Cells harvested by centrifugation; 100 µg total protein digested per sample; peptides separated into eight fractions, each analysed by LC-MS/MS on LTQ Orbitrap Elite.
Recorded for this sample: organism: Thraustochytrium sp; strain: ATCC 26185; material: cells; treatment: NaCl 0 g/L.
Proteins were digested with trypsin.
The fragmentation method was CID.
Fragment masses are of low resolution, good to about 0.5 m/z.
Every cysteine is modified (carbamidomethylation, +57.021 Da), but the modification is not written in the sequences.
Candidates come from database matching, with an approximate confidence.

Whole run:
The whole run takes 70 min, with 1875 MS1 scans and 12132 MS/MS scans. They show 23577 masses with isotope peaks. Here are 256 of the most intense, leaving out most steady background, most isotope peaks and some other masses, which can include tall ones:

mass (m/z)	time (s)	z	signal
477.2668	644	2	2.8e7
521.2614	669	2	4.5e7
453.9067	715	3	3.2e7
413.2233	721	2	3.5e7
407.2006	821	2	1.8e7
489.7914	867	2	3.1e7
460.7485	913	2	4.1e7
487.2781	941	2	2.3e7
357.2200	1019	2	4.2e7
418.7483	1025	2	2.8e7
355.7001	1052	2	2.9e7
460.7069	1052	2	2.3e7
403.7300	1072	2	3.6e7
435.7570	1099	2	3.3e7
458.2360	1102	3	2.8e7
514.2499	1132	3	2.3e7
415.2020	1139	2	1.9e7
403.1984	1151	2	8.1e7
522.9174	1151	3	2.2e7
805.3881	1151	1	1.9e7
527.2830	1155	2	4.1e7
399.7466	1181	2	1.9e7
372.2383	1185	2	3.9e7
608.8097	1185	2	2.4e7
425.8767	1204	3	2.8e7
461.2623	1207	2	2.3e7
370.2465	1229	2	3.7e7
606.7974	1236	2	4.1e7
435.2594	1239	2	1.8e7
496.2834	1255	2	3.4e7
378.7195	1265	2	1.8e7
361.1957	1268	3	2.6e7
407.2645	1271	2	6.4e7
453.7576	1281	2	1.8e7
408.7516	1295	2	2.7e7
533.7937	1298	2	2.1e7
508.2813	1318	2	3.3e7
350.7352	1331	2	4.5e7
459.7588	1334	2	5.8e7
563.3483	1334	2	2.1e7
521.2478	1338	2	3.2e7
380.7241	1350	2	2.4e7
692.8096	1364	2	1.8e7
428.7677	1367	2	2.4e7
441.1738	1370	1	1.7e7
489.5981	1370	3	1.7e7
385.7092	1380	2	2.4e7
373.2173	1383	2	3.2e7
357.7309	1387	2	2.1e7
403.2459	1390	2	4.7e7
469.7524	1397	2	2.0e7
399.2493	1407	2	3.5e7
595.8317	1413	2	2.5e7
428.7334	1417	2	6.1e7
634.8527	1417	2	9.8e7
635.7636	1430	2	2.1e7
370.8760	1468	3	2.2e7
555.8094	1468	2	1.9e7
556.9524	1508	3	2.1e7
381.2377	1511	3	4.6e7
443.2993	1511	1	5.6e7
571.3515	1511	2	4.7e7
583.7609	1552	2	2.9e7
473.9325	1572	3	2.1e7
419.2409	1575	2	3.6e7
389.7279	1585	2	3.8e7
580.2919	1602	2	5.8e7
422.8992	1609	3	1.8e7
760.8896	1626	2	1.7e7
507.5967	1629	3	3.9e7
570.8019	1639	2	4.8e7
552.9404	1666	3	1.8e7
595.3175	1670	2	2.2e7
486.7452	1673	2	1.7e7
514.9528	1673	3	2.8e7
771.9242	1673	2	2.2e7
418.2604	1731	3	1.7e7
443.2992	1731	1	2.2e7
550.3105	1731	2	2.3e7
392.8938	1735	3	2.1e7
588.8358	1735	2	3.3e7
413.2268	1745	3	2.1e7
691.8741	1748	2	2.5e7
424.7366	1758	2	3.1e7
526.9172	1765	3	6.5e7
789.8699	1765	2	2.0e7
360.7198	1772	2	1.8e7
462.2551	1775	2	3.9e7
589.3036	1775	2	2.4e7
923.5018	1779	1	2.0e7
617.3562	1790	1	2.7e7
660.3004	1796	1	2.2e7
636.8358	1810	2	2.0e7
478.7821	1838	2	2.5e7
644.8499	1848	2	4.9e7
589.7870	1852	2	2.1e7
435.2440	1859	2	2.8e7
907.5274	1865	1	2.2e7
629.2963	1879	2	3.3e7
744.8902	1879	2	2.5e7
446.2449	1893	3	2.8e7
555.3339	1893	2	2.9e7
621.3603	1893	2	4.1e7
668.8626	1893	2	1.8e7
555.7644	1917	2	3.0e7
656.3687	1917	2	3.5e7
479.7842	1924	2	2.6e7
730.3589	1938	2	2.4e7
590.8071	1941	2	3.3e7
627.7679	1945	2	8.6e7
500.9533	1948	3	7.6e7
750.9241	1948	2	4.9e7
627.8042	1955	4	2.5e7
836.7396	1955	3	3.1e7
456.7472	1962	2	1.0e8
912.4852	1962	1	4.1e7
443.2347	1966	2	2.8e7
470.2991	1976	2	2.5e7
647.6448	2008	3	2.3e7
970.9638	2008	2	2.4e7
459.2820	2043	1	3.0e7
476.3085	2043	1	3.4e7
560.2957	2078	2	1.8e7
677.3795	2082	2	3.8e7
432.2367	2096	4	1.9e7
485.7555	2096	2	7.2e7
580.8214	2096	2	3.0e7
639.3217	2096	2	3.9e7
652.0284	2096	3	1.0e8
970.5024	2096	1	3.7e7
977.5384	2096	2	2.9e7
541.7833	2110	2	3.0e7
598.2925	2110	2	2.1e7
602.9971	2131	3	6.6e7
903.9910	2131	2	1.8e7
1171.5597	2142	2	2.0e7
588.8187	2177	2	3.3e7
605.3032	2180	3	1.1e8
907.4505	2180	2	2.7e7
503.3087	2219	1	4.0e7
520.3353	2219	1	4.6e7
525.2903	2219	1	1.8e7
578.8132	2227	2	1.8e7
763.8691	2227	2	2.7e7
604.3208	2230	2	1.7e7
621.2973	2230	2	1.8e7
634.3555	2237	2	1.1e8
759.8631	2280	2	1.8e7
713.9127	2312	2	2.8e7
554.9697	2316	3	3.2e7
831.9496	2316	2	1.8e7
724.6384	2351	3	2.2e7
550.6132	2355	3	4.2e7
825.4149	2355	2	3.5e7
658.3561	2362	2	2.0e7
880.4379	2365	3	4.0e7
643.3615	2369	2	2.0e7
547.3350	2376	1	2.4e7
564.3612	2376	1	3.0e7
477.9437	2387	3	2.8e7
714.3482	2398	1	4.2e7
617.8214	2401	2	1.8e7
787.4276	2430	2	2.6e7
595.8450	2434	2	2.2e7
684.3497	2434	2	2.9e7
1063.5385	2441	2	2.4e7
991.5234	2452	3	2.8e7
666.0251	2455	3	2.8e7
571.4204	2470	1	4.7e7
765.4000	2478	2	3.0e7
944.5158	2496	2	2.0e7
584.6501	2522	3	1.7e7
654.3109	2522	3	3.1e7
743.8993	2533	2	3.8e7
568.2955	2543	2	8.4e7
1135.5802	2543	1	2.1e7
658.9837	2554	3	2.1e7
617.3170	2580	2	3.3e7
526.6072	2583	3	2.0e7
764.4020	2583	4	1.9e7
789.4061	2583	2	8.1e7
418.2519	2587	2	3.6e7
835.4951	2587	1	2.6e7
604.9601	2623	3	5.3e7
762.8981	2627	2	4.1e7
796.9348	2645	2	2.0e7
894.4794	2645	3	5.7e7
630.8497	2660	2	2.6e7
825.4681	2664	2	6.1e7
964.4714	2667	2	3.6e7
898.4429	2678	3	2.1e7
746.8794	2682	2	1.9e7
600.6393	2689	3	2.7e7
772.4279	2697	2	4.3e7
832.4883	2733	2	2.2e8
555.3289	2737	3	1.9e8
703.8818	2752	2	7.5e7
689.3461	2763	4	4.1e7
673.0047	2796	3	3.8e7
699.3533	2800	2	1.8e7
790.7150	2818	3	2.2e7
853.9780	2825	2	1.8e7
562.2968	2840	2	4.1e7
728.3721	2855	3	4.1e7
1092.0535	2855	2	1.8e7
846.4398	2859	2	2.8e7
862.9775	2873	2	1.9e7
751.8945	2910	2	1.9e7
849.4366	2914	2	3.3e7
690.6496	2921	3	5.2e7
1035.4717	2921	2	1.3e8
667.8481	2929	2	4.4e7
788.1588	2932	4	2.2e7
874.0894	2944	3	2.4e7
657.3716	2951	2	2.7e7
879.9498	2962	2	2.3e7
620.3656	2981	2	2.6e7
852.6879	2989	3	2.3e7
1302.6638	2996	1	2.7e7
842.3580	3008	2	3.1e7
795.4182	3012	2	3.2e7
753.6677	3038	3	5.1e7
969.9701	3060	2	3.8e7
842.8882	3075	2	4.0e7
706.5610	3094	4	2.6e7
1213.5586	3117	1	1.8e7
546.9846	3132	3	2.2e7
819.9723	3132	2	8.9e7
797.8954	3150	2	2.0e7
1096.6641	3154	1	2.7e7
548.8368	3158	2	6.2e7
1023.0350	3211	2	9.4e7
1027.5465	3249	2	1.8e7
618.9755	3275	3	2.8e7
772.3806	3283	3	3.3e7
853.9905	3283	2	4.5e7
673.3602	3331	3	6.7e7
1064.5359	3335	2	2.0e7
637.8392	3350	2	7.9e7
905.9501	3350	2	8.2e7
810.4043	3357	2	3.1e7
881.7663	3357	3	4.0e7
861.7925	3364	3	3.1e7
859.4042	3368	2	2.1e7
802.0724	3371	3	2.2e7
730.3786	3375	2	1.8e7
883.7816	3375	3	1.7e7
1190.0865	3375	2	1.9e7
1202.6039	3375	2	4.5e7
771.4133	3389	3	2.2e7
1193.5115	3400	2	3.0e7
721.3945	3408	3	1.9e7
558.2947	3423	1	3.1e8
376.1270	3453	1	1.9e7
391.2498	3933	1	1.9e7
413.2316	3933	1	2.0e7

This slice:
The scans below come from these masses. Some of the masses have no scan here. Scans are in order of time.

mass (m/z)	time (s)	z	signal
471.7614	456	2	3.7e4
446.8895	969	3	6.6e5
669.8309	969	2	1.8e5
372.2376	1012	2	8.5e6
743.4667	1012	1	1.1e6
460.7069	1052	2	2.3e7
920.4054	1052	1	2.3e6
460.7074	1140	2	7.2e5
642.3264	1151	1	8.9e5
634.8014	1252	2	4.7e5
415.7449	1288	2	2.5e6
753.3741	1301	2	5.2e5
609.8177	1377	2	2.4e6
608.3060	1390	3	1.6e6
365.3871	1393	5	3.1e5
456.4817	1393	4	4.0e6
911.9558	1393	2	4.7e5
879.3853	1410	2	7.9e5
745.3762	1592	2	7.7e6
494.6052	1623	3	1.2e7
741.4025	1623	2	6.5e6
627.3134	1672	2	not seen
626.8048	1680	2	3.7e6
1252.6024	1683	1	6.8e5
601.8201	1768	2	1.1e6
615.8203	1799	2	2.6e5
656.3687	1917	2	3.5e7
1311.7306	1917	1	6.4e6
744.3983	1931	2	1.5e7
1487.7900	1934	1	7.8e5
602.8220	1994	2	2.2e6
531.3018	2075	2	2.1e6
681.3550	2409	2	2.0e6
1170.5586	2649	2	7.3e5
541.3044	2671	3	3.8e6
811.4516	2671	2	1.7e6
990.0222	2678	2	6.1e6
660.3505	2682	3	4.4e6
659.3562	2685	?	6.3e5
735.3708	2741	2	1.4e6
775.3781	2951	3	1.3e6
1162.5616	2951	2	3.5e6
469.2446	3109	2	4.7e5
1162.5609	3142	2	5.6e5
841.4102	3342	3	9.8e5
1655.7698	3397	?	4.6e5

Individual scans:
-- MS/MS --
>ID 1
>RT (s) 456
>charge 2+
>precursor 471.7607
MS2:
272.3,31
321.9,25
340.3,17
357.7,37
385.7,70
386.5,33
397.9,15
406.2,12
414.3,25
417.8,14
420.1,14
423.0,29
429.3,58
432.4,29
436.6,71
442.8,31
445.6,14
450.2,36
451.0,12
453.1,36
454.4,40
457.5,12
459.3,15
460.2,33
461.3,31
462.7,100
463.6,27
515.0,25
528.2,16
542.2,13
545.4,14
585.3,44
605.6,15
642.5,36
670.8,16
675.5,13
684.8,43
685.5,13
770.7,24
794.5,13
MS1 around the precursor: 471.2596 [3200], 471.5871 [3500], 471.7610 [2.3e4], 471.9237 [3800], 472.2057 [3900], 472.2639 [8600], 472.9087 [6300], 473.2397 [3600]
Peaks accounted for: no assignments
Candidate sequences: none found

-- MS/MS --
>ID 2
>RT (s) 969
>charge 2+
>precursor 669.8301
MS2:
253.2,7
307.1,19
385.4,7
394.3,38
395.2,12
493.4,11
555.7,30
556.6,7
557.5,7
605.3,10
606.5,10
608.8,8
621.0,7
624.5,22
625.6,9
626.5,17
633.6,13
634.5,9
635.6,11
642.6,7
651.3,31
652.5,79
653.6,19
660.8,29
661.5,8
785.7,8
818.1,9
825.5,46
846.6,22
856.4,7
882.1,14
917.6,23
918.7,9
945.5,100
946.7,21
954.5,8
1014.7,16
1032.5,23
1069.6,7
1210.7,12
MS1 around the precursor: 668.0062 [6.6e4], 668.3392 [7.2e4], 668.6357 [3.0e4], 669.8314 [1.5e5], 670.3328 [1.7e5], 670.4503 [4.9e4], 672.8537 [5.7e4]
Peaks accounted for:
- b2-NH3, 253.2
- y2, 307.1
- b3, 385.4
- y3, 394.3
- y3+i, 395.2
- y4, 493.4
- parent-H2O^2, 660.8
- b7, 846.6
- a8, 917.6
- b8, 945.5
- y8, 954.5
- b9-H2O, 1014.7
- b9, 1032.5
- y9, 1069.6
Candidate sequences:
1. LRDSTCLVSCK (prob. 99%)

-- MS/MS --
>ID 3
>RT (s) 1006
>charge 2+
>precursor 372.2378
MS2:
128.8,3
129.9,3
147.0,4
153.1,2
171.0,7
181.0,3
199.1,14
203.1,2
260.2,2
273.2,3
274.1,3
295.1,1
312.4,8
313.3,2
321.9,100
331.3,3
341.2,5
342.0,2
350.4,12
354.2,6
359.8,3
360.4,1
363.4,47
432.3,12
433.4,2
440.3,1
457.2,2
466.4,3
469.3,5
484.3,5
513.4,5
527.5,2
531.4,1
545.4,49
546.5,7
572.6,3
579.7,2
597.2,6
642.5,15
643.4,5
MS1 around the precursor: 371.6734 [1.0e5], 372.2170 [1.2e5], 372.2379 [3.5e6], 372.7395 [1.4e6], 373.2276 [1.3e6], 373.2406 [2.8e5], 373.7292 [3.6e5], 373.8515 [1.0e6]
Peaks accounted for:
- y1, 147.0
- b2, 199.1
- y2, 260.2
- y5^2, 273.2
- y6^2, 321.9
- y3, 331.3
- parent-H2O^2, 363.4
- y4, 432.3
- y4+i, 433.4
- b5-H2O, 466.4
- b5, 484.3
- y5, 545.4
- y5+i, 546.5
- y6, 642.5
- y6+i, 643.4
Candidate sequences:
1. TPLTAIK (prob. 99%)

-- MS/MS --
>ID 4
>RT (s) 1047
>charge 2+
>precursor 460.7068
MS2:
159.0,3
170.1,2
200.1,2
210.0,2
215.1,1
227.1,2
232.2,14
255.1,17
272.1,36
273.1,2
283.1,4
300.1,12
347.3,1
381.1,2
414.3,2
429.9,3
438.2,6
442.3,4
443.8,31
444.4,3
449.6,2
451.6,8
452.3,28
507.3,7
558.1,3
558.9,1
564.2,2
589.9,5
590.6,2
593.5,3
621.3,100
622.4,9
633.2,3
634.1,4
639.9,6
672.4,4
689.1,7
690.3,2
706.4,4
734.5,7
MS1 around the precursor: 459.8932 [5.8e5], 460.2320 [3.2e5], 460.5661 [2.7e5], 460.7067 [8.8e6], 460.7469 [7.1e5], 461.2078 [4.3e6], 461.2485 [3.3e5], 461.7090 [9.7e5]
Peaks accounted for:
- y2, 232.2
- a2, 272.1
- b2, 300.1
- parent-H2O^2, 451.6
- y4, 507.3
- y5, 621.3
- y5+i, 622.4
- b5-NH3, 672.4
- b5, 689.1
- b5+i, 690.3
- y6, 734.5
Candidate sequences:
1. WINCDGR (prob. 99%)

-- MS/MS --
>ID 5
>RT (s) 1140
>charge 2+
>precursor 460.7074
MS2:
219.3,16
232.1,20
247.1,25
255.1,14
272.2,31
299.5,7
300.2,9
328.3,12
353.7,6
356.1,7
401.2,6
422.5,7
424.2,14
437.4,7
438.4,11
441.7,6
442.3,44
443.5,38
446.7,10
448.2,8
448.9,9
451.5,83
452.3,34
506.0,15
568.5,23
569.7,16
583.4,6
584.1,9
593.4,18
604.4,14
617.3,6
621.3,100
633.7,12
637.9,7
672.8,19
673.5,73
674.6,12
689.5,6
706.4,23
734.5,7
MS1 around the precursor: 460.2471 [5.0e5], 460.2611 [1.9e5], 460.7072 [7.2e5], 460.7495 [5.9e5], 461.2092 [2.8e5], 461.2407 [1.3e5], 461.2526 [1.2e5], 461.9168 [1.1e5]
The same precursor as scan 4, but 2 min later. The peaks in common include scan 4's b2, b5, y2, y5 and y6.
Peaks accounted for:
- y2, 232.1
- a2, 272.2
- b2, 300.2
- parent-H2O^2, 451.5
- y5, 621.3
- b5, 689.5
- y6, 734.5
Candidate sequences:
1. WINCDGR (prob. 75%)

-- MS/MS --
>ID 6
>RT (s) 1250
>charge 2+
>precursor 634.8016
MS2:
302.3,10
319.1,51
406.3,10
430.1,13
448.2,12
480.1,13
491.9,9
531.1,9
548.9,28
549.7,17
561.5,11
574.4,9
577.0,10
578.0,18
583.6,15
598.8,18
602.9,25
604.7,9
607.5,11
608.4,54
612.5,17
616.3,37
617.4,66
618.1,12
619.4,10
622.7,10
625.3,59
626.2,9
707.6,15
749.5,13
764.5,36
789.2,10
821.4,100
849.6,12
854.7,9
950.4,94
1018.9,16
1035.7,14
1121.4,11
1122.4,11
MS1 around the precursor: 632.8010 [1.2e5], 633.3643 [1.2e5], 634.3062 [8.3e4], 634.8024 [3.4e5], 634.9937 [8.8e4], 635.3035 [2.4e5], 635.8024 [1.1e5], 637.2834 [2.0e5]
Peaks accounted for:
- b3-NH3, 302.3
- b3, 319.1
- b4-H2O, 430.1
- b4, 448.2
- y4, 480.1
- y11^2, 578.0
- y5, 608.4
- parent-H2O^2, 625.3
- y6, 707.6
- y7, 764.5
- b8, 789.2
- y8, 821.4
- y9, 950.4
- b10, 1035.7
- b11, 1122.4
Candidate sequences:
1. NGFEGGVQM[+15.9949]VSK (prob. 99%)

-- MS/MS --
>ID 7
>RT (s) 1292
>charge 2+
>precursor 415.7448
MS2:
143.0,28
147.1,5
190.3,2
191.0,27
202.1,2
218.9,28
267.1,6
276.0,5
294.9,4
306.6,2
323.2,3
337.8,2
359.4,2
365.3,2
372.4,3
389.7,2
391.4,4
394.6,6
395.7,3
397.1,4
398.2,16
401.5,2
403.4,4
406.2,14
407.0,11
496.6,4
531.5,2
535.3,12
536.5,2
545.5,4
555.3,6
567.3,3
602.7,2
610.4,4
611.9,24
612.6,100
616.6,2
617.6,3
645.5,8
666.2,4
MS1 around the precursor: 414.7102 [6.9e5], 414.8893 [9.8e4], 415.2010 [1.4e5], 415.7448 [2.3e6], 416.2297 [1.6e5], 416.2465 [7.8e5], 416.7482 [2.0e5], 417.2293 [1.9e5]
Peaks accounted for:
- y1, 147.1
- a2, 191.0
- b2, 218.9
- b3, 276.0
- y3, 359.4
- y5, 555.3
- b6-H2O, 567.3
- y6, 612.6
Candidate sequences:
1. SMGPVLVK (prob. 75%)

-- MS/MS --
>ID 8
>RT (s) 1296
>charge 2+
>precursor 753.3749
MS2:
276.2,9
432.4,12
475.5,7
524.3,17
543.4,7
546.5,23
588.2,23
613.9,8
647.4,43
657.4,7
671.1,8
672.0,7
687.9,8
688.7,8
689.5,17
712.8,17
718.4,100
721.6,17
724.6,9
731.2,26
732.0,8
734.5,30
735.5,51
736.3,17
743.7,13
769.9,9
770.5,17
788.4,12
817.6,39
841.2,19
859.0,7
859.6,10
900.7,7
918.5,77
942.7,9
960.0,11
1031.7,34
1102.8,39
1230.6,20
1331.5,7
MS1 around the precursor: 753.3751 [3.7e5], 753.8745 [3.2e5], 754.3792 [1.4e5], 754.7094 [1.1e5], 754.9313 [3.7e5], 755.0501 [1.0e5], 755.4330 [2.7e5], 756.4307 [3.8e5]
Peaks accounted for:
- b3, 276.2
- y3, 432.4
- b5, 475.5
- y4, 546.5
- b6, 588.2
- y5, 647.4
- y13-H2O^2, 671.1
- b7, 689.5
- y6, 718.4
- b8-H2O, 770.5
- b8, 788.4
- y7, 817.6
- b9, 859.6
- y8-H2O, 900.7
- y8, 918.5
- b10-H2O, 942.7
- y9, 1031.7
- y10, 1102.8
- y11, 1230.6
- b13, 1331.5
Candidate sequences:
1. M[+15.9949]GAQALTVATNQER (prob. 99%)

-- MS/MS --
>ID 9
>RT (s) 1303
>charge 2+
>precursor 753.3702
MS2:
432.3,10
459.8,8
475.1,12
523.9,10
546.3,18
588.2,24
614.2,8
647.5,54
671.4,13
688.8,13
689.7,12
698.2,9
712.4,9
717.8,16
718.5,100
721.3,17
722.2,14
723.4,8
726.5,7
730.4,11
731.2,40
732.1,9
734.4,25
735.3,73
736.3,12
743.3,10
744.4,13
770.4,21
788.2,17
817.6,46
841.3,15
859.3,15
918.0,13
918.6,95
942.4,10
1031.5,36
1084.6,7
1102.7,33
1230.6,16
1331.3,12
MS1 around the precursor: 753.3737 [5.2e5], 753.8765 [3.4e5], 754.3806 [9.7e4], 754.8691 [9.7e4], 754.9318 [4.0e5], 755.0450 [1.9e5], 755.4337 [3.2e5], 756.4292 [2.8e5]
Same precursor as scan 8 and at about the same time. Shared peaks include that scan's y4, y5, y6, y7, y8, y9, y10 and y11.
Peaks accounted for:
- y3, 432.3
- y8^2, 459.8
- b5, 475.1
- y4, 546.3
- b6, 588.2
- y5, 647.5
- b7-H2O, 671.4
- y6, 718.5
- parent-H2O^2, 744.4
- b8-H2O, 770.4
- b8, 788.2
- y7, 817.6
- b9-H2O, 841.3
- b9, 859.3
- y8, 918.6
- b10-H2O, 942.4
- y9, 1031.5
- y10-H2O, 1084.6
- y10, 1102.7
- y11, 1230.6
Candidate sequences:
1. M[+15.9949]GAQALTVATNQER (prob. 99%)

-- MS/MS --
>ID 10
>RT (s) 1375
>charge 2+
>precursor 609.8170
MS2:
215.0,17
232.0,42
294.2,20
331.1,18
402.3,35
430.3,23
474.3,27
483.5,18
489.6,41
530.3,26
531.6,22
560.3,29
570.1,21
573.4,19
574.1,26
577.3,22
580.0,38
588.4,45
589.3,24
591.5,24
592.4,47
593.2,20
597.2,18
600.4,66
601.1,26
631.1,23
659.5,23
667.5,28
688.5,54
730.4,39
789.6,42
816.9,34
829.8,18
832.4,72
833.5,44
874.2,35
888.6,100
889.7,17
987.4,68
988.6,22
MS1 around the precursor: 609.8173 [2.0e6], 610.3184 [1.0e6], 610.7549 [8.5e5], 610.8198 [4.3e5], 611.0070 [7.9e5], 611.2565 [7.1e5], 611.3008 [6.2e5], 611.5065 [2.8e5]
Peaks accounted for:
- y2-NH3 or b2-NH3, 215.0
- b2 or y2, 232.0
- b3, 331.1
- y4, 402.3
- b4, 430.3
- y6, 560.3
- b6, 588.4
- parent-H2O^2, 600.4
- b7, 659.5
- y8, 688.5
- b8, 730.4
- y9, 789.6
- b10, 874.2
- y10, 888.6
- y10+i, 889.7
- y11 or b11, 987.4
Candidate sequences:
1. ACVVTGAASGIGR (prob. 99%)

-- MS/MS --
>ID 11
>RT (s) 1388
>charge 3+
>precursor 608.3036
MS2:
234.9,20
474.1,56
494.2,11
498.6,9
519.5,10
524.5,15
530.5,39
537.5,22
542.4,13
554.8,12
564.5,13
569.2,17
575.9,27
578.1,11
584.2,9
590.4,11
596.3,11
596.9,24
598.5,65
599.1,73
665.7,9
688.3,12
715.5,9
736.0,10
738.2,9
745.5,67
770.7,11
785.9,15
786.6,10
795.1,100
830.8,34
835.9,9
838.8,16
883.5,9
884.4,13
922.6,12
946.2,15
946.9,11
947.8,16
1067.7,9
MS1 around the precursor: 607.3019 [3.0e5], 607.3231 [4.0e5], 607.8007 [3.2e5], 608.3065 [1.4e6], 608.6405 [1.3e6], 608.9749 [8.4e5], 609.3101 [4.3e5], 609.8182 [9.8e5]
Peaks accounted for:
- y14^3, 530.5
- y6, 715.5
- y13^2, 745.5
- y14^2, 795.1
- y7 or y15^2, 830.8
- b8, 922.6
Candidate sequences:
1. YAVNTHVHADHIFGNK (prob. 95%)

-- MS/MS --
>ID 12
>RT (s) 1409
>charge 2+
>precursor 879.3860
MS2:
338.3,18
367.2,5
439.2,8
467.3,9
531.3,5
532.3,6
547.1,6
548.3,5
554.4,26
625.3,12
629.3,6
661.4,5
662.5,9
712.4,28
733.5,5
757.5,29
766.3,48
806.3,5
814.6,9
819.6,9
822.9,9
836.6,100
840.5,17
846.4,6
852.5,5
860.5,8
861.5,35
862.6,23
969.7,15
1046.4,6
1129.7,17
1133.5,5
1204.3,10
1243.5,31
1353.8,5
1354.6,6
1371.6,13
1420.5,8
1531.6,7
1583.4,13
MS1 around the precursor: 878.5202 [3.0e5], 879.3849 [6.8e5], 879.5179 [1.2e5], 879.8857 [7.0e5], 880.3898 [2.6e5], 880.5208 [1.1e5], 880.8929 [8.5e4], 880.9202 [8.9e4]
Peaks accounted for:
- y2, 338.3
- y3, 467.3
- y4, 554.4
- y5, 625.3
- b5, 629.3
- y6, 712.4
- y12-H2O^2, 757.5
- y12^2, 766.3
- y13^2, 822.9
- y7, 840.5
- y8, 969.7
- b8, 1046.4
- y9, 1129.7
- b9, 1133.5
- b10, 1204.3
- y10, 1243.5
- y11-NH3, 1354.6
- y11, 1371.6
- b12, 1420.5
- y12, 1531.6
- b13, 1583.4
Candidate sequences:
1. ILCQNCEQSASEYR (prob. 99%)

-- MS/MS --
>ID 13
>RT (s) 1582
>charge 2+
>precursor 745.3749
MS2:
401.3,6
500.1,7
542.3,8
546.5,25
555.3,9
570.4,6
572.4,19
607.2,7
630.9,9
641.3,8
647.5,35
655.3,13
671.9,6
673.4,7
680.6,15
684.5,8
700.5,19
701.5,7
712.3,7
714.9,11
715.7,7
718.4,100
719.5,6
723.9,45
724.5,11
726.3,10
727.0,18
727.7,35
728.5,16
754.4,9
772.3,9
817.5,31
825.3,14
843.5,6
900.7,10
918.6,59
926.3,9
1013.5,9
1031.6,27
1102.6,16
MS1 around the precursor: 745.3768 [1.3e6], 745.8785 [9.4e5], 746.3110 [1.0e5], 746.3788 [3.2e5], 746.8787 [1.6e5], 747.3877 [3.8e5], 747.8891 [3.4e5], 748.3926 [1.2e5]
Compared with scan 9, this peptide measures about 15.99 Da lighter. Shared peaks include that scan's y4, y5, y6, y7, y8, y9 and y10. Moved by the same mass: scan 9's b6 to 572.4, b8 to 772.3, b9 to 843.5.
Peaks accounted for:
- y4, 546.5
- b6-NH3, 555.3
- b6, 572.4
- y5, 647.5
- b7-H2O, 655.3
- b7, 673.4
- y6-H2O, 700.5
- y6, 718.4
- y6+i, 719.5
- b8-H2O, 754.4
- b8, 772.3
- y7, 817.5
- b9, 843.5
- y8, 918.6
- y9-H2O, 1013.5
- y9, 1031.6
- y10, 1102.6
Candidate sequences:
1. MGAQALTVATNQER (prob. 99%)

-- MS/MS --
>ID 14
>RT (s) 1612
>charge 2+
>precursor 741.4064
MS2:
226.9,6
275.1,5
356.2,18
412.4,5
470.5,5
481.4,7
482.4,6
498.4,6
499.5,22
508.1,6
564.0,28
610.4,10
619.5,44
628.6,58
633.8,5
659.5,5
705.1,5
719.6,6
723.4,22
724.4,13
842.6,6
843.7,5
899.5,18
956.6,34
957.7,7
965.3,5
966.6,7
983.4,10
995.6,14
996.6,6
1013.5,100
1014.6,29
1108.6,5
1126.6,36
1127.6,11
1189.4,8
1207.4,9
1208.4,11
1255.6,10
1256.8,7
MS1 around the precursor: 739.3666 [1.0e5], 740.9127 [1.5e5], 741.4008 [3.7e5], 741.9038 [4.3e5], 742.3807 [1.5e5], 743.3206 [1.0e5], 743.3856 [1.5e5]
Peaks accounted for:
- y2, 275.1
- b3, 356.2
- y3, 412.4
- y4-H2O, 481.4
- a5, 498.4
- y4, 499.5
- b5-H2O, 508.1
- y11^2, 564.0
- y5-H2O, 610.4
- y12-H2O^2, 619.5
- y12^2 or y5, 628.6
- b8-H2O or y6-H2O, 723.4
- y7, 842.6
- y8, 899.5
- y9, 956.6
- y9+i, 957.7
- b10, 983.4
- y10-H2O, 995.6
- y10-H2O+i, 996.6
- y10, 1013.5
- y10+i, 1014.6
- y11-H2O, 1108.6
- y11, 1126.6
- y11+i, 1127.6
- b12, 1207.4
- y12, 1255.6
Candidate sequences:
1. LLEIGGGTLESHQK (prob. 99%)

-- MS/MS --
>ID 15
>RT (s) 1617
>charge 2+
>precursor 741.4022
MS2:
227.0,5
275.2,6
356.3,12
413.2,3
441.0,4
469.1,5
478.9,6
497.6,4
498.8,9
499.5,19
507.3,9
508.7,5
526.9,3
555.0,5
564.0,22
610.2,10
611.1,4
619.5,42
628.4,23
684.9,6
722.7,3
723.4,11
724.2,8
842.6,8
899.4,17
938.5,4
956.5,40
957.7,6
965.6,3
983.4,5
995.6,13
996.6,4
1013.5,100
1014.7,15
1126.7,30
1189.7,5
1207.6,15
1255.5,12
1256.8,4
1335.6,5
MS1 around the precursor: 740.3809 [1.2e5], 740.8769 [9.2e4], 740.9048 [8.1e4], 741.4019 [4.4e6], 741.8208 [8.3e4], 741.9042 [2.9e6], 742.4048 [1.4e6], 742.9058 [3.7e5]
Same precursor as scan 14 and at about the same time. The peaks in common include that scan's y4, y7, y8, y9, y10, y11, y11^2 and y12.
Peaks accounted for:
- b2, 227.0
- y2, 275.2
- b3, 356.3
- b4, 469.1
- y9^2, 478.9
- y4, 499.5
- y10^2, 507.3
- y11-H2O^2, 555.0
- y11^2, 564.0
- y5-H2O, 610.2
- y5-H2O+i, 611.1
- y12-H2O^2, 619.5
- y5, 628.4
- y13^2, 684.9
- b8-H2O or y6-H2O, 723.4
- y7, 842.6
- y8, 899.4
- y9-H2O, 938.5
- y9, 956.5
- y9+i, 957.7
- b10-H2O, 965.6
- b10, 983.4
- y10-H2O, 995.6
- y10, 1013.5
- y10+i, 1014.7
- y11, 1126.7
- b12-H2O, 1189.7
- b12, 1207.6
- y12, 1255.5
- b13, 1335.6
Candidate sequences:
1. LLEIGGGTLESHQK (prob. 99%)

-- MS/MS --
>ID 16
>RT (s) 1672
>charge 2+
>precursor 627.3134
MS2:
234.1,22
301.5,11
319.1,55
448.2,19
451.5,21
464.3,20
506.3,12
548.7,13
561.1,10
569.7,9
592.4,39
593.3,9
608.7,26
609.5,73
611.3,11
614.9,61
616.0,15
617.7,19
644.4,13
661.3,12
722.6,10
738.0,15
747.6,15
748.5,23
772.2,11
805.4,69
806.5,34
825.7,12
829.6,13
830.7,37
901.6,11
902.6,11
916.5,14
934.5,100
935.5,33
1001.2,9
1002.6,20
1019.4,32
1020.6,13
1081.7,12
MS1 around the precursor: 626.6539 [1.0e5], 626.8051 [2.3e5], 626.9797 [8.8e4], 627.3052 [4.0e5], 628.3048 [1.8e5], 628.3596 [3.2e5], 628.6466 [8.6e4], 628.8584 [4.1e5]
Peaks accounted for:
- y2, 234.1
- b3, 319.1
- b4, 448.2
- y4, 464.3
- y11^2, 569.7
- y5, 592.4
- y5+i, 593.3
- parent-H2O^2, 617.7
- b7, 661.3
- y7, 748.5
- y8, 805.4
- y8+i, 806.5
- y9-H2O, 916.5
- y9, 934.5
- y9+i, 935.5
- b10, 1019.4
- y10, 1081.7
Candidate sequences:
1. NGFEGGVQMVSK with an M+1 precursor (prob. 99%)

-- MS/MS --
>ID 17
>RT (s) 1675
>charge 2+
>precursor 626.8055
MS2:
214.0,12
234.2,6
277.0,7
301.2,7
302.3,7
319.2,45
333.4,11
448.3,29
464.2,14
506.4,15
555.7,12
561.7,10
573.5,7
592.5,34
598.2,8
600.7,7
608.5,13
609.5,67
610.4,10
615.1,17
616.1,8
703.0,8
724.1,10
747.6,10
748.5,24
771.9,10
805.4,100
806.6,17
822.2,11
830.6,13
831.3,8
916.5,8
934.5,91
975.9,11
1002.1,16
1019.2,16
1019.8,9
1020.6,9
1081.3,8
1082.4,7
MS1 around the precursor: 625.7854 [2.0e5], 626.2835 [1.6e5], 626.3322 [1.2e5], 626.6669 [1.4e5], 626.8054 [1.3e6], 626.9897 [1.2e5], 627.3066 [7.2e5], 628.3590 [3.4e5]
Against scan 6, this peptide measures about 15.99 Da lighter. Shared peaks include that scan's b3 and b4. Moved by the same mass: that scan's y4 to 464.2, y5 to 592.5, y7 to 748.5, y8 to 805.4, y9 to 934.5.
Peaks accounted for:
- y2, 234.2
- b3-H2O, 301.2
- b3, 319.2
- y3, 333.4
- b4, 448.3
- y4, 464.2
- y5, 592.5
- y7, 748.5
- y8, 805.4
- y9-H2O, 916.5
- y9, 934.5
Candidate sequences:
1. NGFEGGVQMVSK (prob. 99%)

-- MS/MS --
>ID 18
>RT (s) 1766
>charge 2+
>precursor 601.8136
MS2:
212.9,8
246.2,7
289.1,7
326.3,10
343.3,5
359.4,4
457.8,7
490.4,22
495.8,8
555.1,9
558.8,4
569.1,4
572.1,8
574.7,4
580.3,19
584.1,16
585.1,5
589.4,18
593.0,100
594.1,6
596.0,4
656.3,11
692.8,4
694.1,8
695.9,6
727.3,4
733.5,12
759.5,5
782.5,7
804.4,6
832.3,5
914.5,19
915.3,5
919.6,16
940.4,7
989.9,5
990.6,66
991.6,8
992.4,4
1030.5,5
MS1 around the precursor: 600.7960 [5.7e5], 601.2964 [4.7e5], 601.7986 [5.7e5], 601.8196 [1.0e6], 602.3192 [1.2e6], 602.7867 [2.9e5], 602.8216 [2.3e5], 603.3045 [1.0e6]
Peaks accounted for:
- y2, 246.2
- y3, 359.4
- y4, 490.4
- y9^2, 495.8
- b6, 584.1
- b6+i, 585.1
- parent-H2O^2, 593.0
- y6, 733.5
- y7, 804.4
- y8, 919.6
- b9-NH3, 940.4
- y9, 990.6
- y9+i, 991.6
Candidate sequences:
1. IVADANEMLAR (prob. 99%)

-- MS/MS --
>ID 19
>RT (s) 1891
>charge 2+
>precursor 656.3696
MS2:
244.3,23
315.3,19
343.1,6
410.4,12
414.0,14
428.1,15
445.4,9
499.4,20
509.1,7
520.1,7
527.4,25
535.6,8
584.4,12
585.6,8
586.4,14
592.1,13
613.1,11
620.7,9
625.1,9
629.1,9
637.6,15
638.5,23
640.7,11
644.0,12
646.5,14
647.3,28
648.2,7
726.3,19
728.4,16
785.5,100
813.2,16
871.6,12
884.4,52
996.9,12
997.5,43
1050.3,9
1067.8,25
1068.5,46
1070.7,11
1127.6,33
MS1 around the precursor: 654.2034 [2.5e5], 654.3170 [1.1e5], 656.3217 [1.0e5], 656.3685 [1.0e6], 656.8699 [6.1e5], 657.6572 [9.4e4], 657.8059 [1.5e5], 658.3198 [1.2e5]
Peaks accounted for:
- y2, 244.3
- y3, 315.3
- y4-H2O or b5-H2O, 410.4
- b5 or y4, 428.1
- y5, 499.4
- b6-H2O, 509.1
- b6, 527.4
- y12^2, 535.6
- b7, 584.4
- y6, 586.4
- parent-H2O^2, 647.3
- b9, 726.3
- y8, 728.4
- y9, 785.5
- b10, 813.2
- y10 or b11, 884.4
- b12, 997.5
- b13, 1068.5
- y12, 1070.7
- y13, 1127.6
Candidate sequences:
1. AIGGEVGAASALAPK (prob. 99%)

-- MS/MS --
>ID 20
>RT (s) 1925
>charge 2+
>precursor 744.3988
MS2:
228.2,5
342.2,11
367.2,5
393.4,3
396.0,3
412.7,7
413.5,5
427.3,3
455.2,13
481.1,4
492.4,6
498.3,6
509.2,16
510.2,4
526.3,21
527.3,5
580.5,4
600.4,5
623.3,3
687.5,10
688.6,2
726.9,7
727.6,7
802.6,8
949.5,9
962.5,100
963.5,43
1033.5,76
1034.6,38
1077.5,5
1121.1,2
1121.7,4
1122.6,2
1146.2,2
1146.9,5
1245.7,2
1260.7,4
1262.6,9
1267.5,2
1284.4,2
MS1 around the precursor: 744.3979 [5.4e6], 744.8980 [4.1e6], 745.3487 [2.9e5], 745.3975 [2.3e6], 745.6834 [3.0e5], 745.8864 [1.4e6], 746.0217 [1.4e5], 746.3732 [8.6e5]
Peaks accounted for:
- b2, 228.2
- b3, 342.2
- y3, 367.2
- a4, 427.3
- b4, 455.2
- a5, 498.3
- b5-NH3, 509.2
- b5-NH3+i, 510.2
- b5, 526.3
- b5+i, 527.3
- y5, 580.5
- b6, 623.3
- y9, 962.5
- y9+i, 963.5
- y10, 1033.5
- y10+i, 1034.6
- b11, 1121.7
- b11+i, 1122.6
- y12, 1260.7
Candidate sequences:
1. INNIAPEGVNVYGK (prob. 99%)

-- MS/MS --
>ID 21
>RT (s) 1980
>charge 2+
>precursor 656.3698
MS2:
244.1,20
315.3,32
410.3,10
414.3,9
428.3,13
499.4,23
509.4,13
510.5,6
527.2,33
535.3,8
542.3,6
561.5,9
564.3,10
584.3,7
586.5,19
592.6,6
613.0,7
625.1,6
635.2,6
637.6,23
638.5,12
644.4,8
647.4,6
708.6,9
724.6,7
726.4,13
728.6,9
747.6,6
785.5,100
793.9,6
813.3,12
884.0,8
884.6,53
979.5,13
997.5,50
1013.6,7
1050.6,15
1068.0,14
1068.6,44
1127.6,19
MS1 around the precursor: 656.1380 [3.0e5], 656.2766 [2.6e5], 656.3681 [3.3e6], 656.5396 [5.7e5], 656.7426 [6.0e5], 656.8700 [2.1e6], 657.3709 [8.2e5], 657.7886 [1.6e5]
Same precursor as scan 19. Recurring here: scan 19's b13, y2, y3, y5, y6, y8, y9 and y13.
Peaks accounted for:
- y2, 244.1
- y3, 315.3
- b5-H2O or y4-H2O, 410.3
- b5 or y4, 428.3
- y5, 499.4
- b6-H2O, 509.4
- b6, 527.2
- y13^2, 564.3
- b7, 584.3
- y6, 586.5
- parent-H2O^2, 647.4
- b9-H2O, 708.6
- b9, 726.4
- y8, 728.6
- y9, 785.5
- b10, 813.3
- y10, 884.6
- b12-H2O, 979.5
- b12, 997.5
- y11, 1013.6
- b13-H2O, 1050.6
- b13, 1068.6
- y13, 1127.6
Candidate sequences:
1. AIGGEVGAASALAPK (prob. 99%)

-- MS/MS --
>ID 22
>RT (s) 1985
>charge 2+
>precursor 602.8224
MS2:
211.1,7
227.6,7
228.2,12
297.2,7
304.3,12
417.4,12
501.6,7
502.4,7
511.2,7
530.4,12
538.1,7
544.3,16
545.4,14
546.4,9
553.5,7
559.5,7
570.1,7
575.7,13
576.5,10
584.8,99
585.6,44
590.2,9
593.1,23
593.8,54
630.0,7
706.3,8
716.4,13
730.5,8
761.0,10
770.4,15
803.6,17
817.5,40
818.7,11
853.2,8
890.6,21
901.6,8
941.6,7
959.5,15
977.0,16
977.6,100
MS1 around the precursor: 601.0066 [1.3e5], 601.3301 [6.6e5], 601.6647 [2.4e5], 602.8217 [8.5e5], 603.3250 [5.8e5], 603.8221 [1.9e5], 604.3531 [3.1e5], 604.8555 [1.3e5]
Peaks accounted for:
- b2-NH3, 211.1
- b2, 228.2
- b3-H2O, 297.2
- y2, 304.3
- y3, 417.4
- y4, 530.4
- y9^2, 553.5
- parent-H2O^2, 593.8
- y6, 803.6
- y7, 890.6
- b8, 901.6
- y8, 977.6
Candidate sequences:
1. VQSSSWLIER (prob. 99%)

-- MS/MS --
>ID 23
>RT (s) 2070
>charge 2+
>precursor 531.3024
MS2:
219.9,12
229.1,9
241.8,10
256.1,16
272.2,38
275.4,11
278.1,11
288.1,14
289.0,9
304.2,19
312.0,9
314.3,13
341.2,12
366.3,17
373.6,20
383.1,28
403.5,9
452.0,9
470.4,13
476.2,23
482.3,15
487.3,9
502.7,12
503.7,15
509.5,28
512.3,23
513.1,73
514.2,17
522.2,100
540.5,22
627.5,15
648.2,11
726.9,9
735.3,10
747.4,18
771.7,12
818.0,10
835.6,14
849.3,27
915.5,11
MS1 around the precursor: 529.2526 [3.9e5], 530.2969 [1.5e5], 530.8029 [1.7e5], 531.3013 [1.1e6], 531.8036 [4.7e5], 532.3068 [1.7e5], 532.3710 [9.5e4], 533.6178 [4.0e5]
Peaks accounted for: no assignments
Candidate sequences: no peptide assigned

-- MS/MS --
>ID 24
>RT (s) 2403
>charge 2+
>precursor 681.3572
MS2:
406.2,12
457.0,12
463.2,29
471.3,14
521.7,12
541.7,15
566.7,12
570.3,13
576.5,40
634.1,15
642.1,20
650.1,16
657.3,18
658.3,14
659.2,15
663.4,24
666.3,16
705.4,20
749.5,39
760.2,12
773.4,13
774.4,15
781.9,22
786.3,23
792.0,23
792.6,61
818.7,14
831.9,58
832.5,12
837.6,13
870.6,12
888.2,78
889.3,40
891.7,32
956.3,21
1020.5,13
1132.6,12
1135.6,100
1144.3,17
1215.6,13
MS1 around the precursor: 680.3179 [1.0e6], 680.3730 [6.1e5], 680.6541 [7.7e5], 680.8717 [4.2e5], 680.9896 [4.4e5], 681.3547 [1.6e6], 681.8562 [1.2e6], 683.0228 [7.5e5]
Peaks accounted for:
- y4, 406.2
- y5, 463.2
- b4, 471.3
- b5, 570.3
- y6, 576.5
- b6, 657.3
- y7, 705.4
- y8-H2O, 774.4
- b7, 786.3
- y8, 792.6
- y9, 891.7
- b9, 956.3
- y10, 1020.5
- y11, 1135.6
- b12, 1215.6
Candidate sequences:
1. IIDEVSELGGMAK (prob. 99%)

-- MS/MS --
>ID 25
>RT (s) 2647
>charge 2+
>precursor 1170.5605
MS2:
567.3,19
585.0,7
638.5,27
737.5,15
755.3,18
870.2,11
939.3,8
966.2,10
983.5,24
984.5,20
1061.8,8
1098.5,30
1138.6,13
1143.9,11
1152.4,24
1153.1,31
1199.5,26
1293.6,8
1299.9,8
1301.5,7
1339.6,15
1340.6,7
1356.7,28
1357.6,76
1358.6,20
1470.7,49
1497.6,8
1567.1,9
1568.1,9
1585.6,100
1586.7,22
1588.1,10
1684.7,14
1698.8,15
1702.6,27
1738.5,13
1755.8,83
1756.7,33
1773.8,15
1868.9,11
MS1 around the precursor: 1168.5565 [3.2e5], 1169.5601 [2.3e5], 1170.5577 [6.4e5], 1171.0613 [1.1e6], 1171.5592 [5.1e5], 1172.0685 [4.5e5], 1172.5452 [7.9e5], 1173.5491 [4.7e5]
Peaks accounted for:
- y5, 567.3
- y6, 638.5
- b8-H2O or y7, 737.5
- b10, 983.5
- y9, 984.5
- y21-H2O^2, 1061.8
- y10, 1098.5
- y11, 1199.5
- y13-H2O, 1339.6
- b14, 1356.7
- y13, 1357.6
- y13+i, 1358.6
- y14, 1470.7
- y15, 1585.6
- y15+i, 1586.7
- y16, 1698.8
- y17, 1755.8
- y17+i, 1756.7
- b18, 1773.8
- y18, 1868.9
Candidate sequences:
1. VTGDVIGIDLGTTNSCVATM[+15.9949]DGK (prob. 99%)

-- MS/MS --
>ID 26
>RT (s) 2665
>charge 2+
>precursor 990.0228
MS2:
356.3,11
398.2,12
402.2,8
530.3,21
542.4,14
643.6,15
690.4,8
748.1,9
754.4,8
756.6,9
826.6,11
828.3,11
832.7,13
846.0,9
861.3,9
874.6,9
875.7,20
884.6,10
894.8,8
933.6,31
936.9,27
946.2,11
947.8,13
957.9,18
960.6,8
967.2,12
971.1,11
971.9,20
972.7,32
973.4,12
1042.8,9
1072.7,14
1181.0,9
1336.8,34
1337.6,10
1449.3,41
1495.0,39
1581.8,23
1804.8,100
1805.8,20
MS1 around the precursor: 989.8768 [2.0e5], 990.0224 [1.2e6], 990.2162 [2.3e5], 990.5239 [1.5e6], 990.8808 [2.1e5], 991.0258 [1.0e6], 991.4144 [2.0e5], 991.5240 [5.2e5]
Peaks accounted for:
- b4, 398.2
- y3, 402.2
- y4, 530.3
- y5, 643.6
- y11-H2O^2, 690.4
- y12^2, 748.1
- y6, 756.6
- y7, 884.6
- y16^2, 933.6
- b9, 967.2
- b12, 1336.8
- b12+i, 1337.6
- y12, 1495.0
- y13, 1581.8
- b16, 1804.8
- b16+i, 1805.8
Candidate sequences:
1. [+42.0106]-AGQVSPEQQQQLLQQVR (prob. 99%)

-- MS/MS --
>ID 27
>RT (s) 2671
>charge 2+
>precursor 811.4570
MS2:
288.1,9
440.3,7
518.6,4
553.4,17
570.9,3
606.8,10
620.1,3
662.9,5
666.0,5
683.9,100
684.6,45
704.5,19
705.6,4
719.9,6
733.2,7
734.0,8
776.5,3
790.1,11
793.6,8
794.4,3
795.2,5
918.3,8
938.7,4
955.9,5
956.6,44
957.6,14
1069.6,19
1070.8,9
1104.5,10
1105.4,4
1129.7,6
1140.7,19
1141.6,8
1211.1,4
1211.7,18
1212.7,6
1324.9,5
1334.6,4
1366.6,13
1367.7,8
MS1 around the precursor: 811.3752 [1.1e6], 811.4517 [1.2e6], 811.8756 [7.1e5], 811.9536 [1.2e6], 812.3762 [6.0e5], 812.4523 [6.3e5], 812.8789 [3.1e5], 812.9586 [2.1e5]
Peaks accounted for:
- y2, 288.1
- y4, 518.6
- b6, 553.4
- y10^2, 570.9
- y11^2, 606.8
- y12^2, 662.9
- y6, 704.5
- y6+i, 705.6
- y8-H2O, 938.7
- y8, 956.6
- y9, 1069.6
- y9+i, 1070.8
- b11, 1104.5
- b11+i, 1105.4
- y10, 1140.7
- y10+i, 1141.6
- y11, 1211.7
- y11+i, 1212.7
- y12, 1324.9
- b13, 1334.6
Candidate sequences:
1. ALILAALHDGETELR (prob. 99%)

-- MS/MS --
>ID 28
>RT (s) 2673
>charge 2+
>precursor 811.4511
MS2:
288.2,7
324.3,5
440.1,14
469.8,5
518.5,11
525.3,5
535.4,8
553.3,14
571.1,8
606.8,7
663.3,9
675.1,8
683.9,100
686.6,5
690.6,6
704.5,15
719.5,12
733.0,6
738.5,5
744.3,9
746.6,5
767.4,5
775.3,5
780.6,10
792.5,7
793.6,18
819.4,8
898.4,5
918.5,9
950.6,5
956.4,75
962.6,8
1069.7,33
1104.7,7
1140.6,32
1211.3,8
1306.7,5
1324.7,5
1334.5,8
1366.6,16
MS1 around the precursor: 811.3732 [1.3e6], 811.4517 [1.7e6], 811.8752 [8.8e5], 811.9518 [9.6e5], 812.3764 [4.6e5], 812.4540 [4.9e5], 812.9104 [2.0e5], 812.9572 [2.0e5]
The same precursor as scan 27 and at about the same time. The peaks in common include that scan's y6, y8, y9, y10, y10^2, y11, y12 and y12^2.
Peaks accounted for:
- y2, 288.2
- y8-H2O^2, 469.8
- y4, 518.5
- a6, 525.3
- b6, 553.3
- y10^2, 571.1
- y12^2, 663.3
- y6, 704.5
- y13^2, 719.5
- y7, 819.4
- b9, 918.5
- y8, 956.4
- y9, 1069.7
- b11, 1104.7
- y10, 1140.6
- y11, 1211.3
- y12, 1324.7
Candidate sequences:
1. ALILAALHDGETELR (prob. 99%)

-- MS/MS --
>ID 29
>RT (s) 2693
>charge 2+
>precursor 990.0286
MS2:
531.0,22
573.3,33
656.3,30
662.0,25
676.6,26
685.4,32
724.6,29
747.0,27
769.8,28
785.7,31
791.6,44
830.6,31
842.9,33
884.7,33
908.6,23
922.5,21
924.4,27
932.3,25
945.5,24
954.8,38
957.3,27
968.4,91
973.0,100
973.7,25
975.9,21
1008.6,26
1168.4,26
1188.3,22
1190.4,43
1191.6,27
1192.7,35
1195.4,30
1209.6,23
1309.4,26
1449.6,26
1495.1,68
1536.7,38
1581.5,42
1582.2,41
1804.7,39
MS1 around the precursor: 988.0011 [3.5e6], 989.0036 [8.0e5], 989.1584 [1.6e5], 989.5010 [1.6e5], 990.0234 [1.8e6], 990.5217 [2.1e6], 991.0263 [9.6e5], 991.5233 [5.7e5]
Same precursor as scan 26 and at about the same time. Recurring here: that scan's y7, y12 and y13.
Peaks accounted for:
- y13^2, 791.6
- y7, 884.7
- y12, 1495.1
- y13, 1582.2
Candidate sequences:
1. [+42.0106]-AGQVSPEQQQQLLQQVR (prob. 85%)

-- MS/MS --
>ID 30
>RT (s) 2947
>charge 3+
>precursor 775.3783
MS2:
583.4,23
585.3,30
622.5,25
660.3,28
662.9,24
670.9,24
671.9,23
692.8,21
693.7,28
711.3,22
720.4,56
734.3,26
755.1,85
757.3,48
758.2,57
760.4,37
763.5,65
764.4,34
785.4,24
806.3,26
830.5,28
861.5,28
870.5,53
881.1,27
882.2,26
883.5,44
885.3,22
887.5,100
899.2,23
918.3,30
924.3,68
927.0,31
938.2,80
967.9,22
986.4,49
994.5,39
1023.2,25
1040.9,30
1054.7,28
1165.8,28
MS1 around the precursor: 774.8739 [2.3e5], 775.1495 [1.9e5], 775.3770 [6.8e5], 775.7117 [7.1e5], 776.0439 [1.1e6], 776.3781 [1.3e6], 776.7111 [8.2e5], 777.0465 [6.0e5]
Peaks accounted for:
- b6, 585.3
- y15^2, 785.4
- y17-H2O^2, 861.5
- b9 or y17^2, 870.5
- y8, 881.1
- b18^2, 887.5
- y18^2, 927.0
- b19^2, 938.2
- b20-H2O^2, 994.5
Candidate sequences:
1. VTGDVIGIDLGTTNSCVATMDGK (prob. 90%)

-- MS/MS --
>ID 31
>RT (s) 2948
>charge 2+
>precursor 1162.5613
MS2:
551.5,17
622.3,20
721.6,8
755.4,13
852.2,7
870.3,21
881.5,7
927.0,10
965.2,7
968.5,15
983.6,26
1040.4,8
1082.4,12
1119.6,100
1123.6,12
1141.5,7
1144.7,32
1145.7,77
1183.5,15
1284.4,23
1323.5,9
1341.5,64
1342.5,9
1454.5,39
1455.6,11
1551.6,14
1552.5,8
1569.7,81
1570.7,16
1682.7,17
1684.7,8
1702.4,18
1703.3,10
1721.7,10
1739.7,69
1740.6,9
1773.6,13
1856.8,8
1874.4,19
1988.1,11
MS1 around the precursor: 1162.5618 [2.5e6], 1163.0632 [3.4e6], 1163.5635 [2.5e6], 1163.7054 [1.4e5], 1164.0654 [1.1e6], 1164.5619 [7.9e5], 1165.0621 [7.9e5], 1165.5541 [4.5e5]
Relative to scan 25, this peptide measures about 16.00 Da lighter. Recurring here: that scan's b10 and b18. Shifted by that mass: that scan's y5 to 551.5, y6 to 622.3, y9 to 968.5, y10 to 1082.4, y11 to 1183.5.
Peaks accounted for:
- y5, 551.5
- y6, 622.3
- y7, 721.6
- b8, 755.4
- b9-H2O, 852.2
- b9, 870.3
- y8, 881.5
- y18^2, 927.0
- b10-H2O, 965.2
- y9, 968.5
- b10, 983.6
- b11, 1040.4
- y10, 1082.4
- b12-H2O, 1123.6
- b12, 1141.5
- y11, 1183.5
- y12, 1284.4
- y13-H2O, 1323.5
- y13, 1341.5
- y13+i, 1342.5
- y14, 1454.5
- y14+i, 1455.6
- y15-H2O, 1551.6
- y15, 1569.7
- y15+i, 1570.7
- y16, 1682.7
- b17-H2O, 1684.7
- y17-H2O, 1721.7
- y17, 1739.7
- y17+i, 1740.6
- b18, 1773.6
- b19-H2O, 1856.8
- b20-H2O, 1988.1
Candidate sequences:
1. VTGDVIGIDLGTTNSCVATMDGK (prob. 99%)

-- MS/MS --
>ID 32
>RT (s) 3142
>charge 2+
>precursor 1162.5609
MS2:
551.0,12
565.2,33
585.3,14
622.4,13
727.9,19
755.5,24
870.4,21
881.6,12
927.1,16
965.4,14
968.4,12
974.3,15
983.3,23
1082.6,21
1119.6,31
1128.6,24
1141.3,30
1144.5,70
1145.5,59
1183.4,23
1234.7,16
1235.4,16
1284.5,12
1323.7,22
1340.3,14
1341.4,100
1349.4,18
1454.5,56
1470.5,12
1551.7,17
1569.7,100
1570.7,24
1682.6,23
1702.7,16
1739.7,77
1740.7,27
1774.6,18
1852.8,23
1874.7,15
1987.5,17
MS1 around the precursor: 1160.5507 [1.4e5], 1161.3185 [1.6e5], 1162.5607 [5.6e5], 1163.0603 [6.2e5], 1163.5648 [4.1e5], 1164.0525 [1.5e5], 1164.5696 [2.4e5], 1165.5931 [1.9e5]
Same precursor as scan 31, but 3 min later. The peaks in common include that scan's y11, y12, y13, y14, y15, y16, y17 and y18^2.
Peaks accounted for:
- y5, 551.0
- b6, 585.3
- y6, 622.4
- y14^2, 727.9
- b8, 755.5
- b9, 870.4
- y18^2, 927.1
- b10-H2O, 965.4
- y9, 968.4
- b10, 983.3
- y10, 1082.6
- b12, 1141.3
- y11, 1183.4
- y12, 1284.5
- y13, 1341.4
- y14, 1454.5
- y15-H2O, 1551.7
- y15, 1569.7
- y15+i, 1570.7
- y16, 1682.6
- b17, 1702.7
- y17, 1739.7
- y17+i, 1740.7
- y18, 1852.8
- b19, 1874.7
Candidate sequences:
1. VTGDVIGIDLGTTNSCVATMDGK (prob. 99%)

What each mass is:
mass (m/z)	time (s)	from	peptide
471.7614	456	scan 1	unassigned
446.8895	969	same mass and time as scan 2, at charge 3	LRDSTCLVSCK
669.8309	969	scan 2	LRDSTCLVSCK
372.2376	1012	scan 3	TPLTAIK
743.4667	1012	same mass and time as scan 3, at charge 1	TPLTAIK
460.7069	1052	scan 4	WINCDGR
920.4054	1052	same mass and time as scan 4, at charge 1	WINCDGR
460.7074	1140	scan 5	WINCDGR (uncertain)
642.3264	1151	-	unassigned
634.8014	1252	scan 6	NGFEGGVQM[+15.9949]VSK
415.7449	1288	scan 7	SMGPVLVK (uncertain)
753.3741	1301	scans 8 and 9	M[+15.9949]GAQALTVATNQER
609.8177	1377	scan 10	ACVVTGAASGIGR
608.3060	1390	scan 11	YAVNTHVHADHIFGNK
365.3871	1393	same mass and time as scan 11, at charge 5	YAVNTHVHADHIFGNK
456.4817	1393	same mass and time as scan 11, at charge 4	YAVNTHVHADHIFGNK
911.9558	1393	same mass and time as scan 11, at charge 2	YAVNTHVHADHIFGNK
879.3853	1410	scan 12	ILCQNCEQSASEYR
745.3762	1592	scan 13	MGAQALTVATNQER
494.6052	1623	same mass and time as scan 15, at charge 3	LLEIGGGTLESHQK
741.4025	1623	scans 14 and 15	LLEIGGGTLESHQK
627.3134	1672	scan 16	NGFEGGVQMVSK with an M+1 precursor
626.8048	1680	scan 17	NGFEGGVQMVSK
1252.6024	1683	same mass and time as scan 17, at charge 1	NGFEGGVQMVSK
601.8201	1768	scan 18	IVADANEMLAR
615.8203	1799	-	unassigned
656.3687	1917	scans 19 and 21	AIGGEVGAASALAPK
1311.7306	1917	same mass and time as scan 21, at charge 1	AIGGEVGAASALAPK
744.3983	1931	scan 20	INNIAPEGVNVYGK
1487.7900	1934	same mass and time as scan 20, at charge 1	INNIAPEGVNVYGK
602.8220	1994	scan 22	VQSSSWLIER
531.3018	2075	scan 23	unassigned
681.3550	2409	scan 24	IIDEVSELGGMAK
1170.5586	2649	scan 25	VTGDVIGIDLGTTNSCVATM[+15.9949]DGK
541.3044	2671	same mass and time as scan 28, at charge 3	ALILAALHDGETELR
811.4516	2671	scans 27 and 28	ALILAALHDGETELR
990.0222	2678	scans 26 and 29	[+42.0106]-AGQVSPEQQQQLLQQVR
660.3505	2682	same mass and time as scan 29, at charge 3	[+42.0106]-AGQVSPEQQQQLLQQVR
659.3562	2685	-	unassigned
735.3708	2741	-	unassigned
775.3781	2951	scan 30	VTGDVIGIDLGTTNSCVATMDGK
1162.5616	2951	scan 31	VTGDVIGIDLGTTNSCVATMDGK
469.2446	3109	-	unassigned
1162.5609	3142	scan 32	VTGDVIGIDLGTTNSCVATMDGK
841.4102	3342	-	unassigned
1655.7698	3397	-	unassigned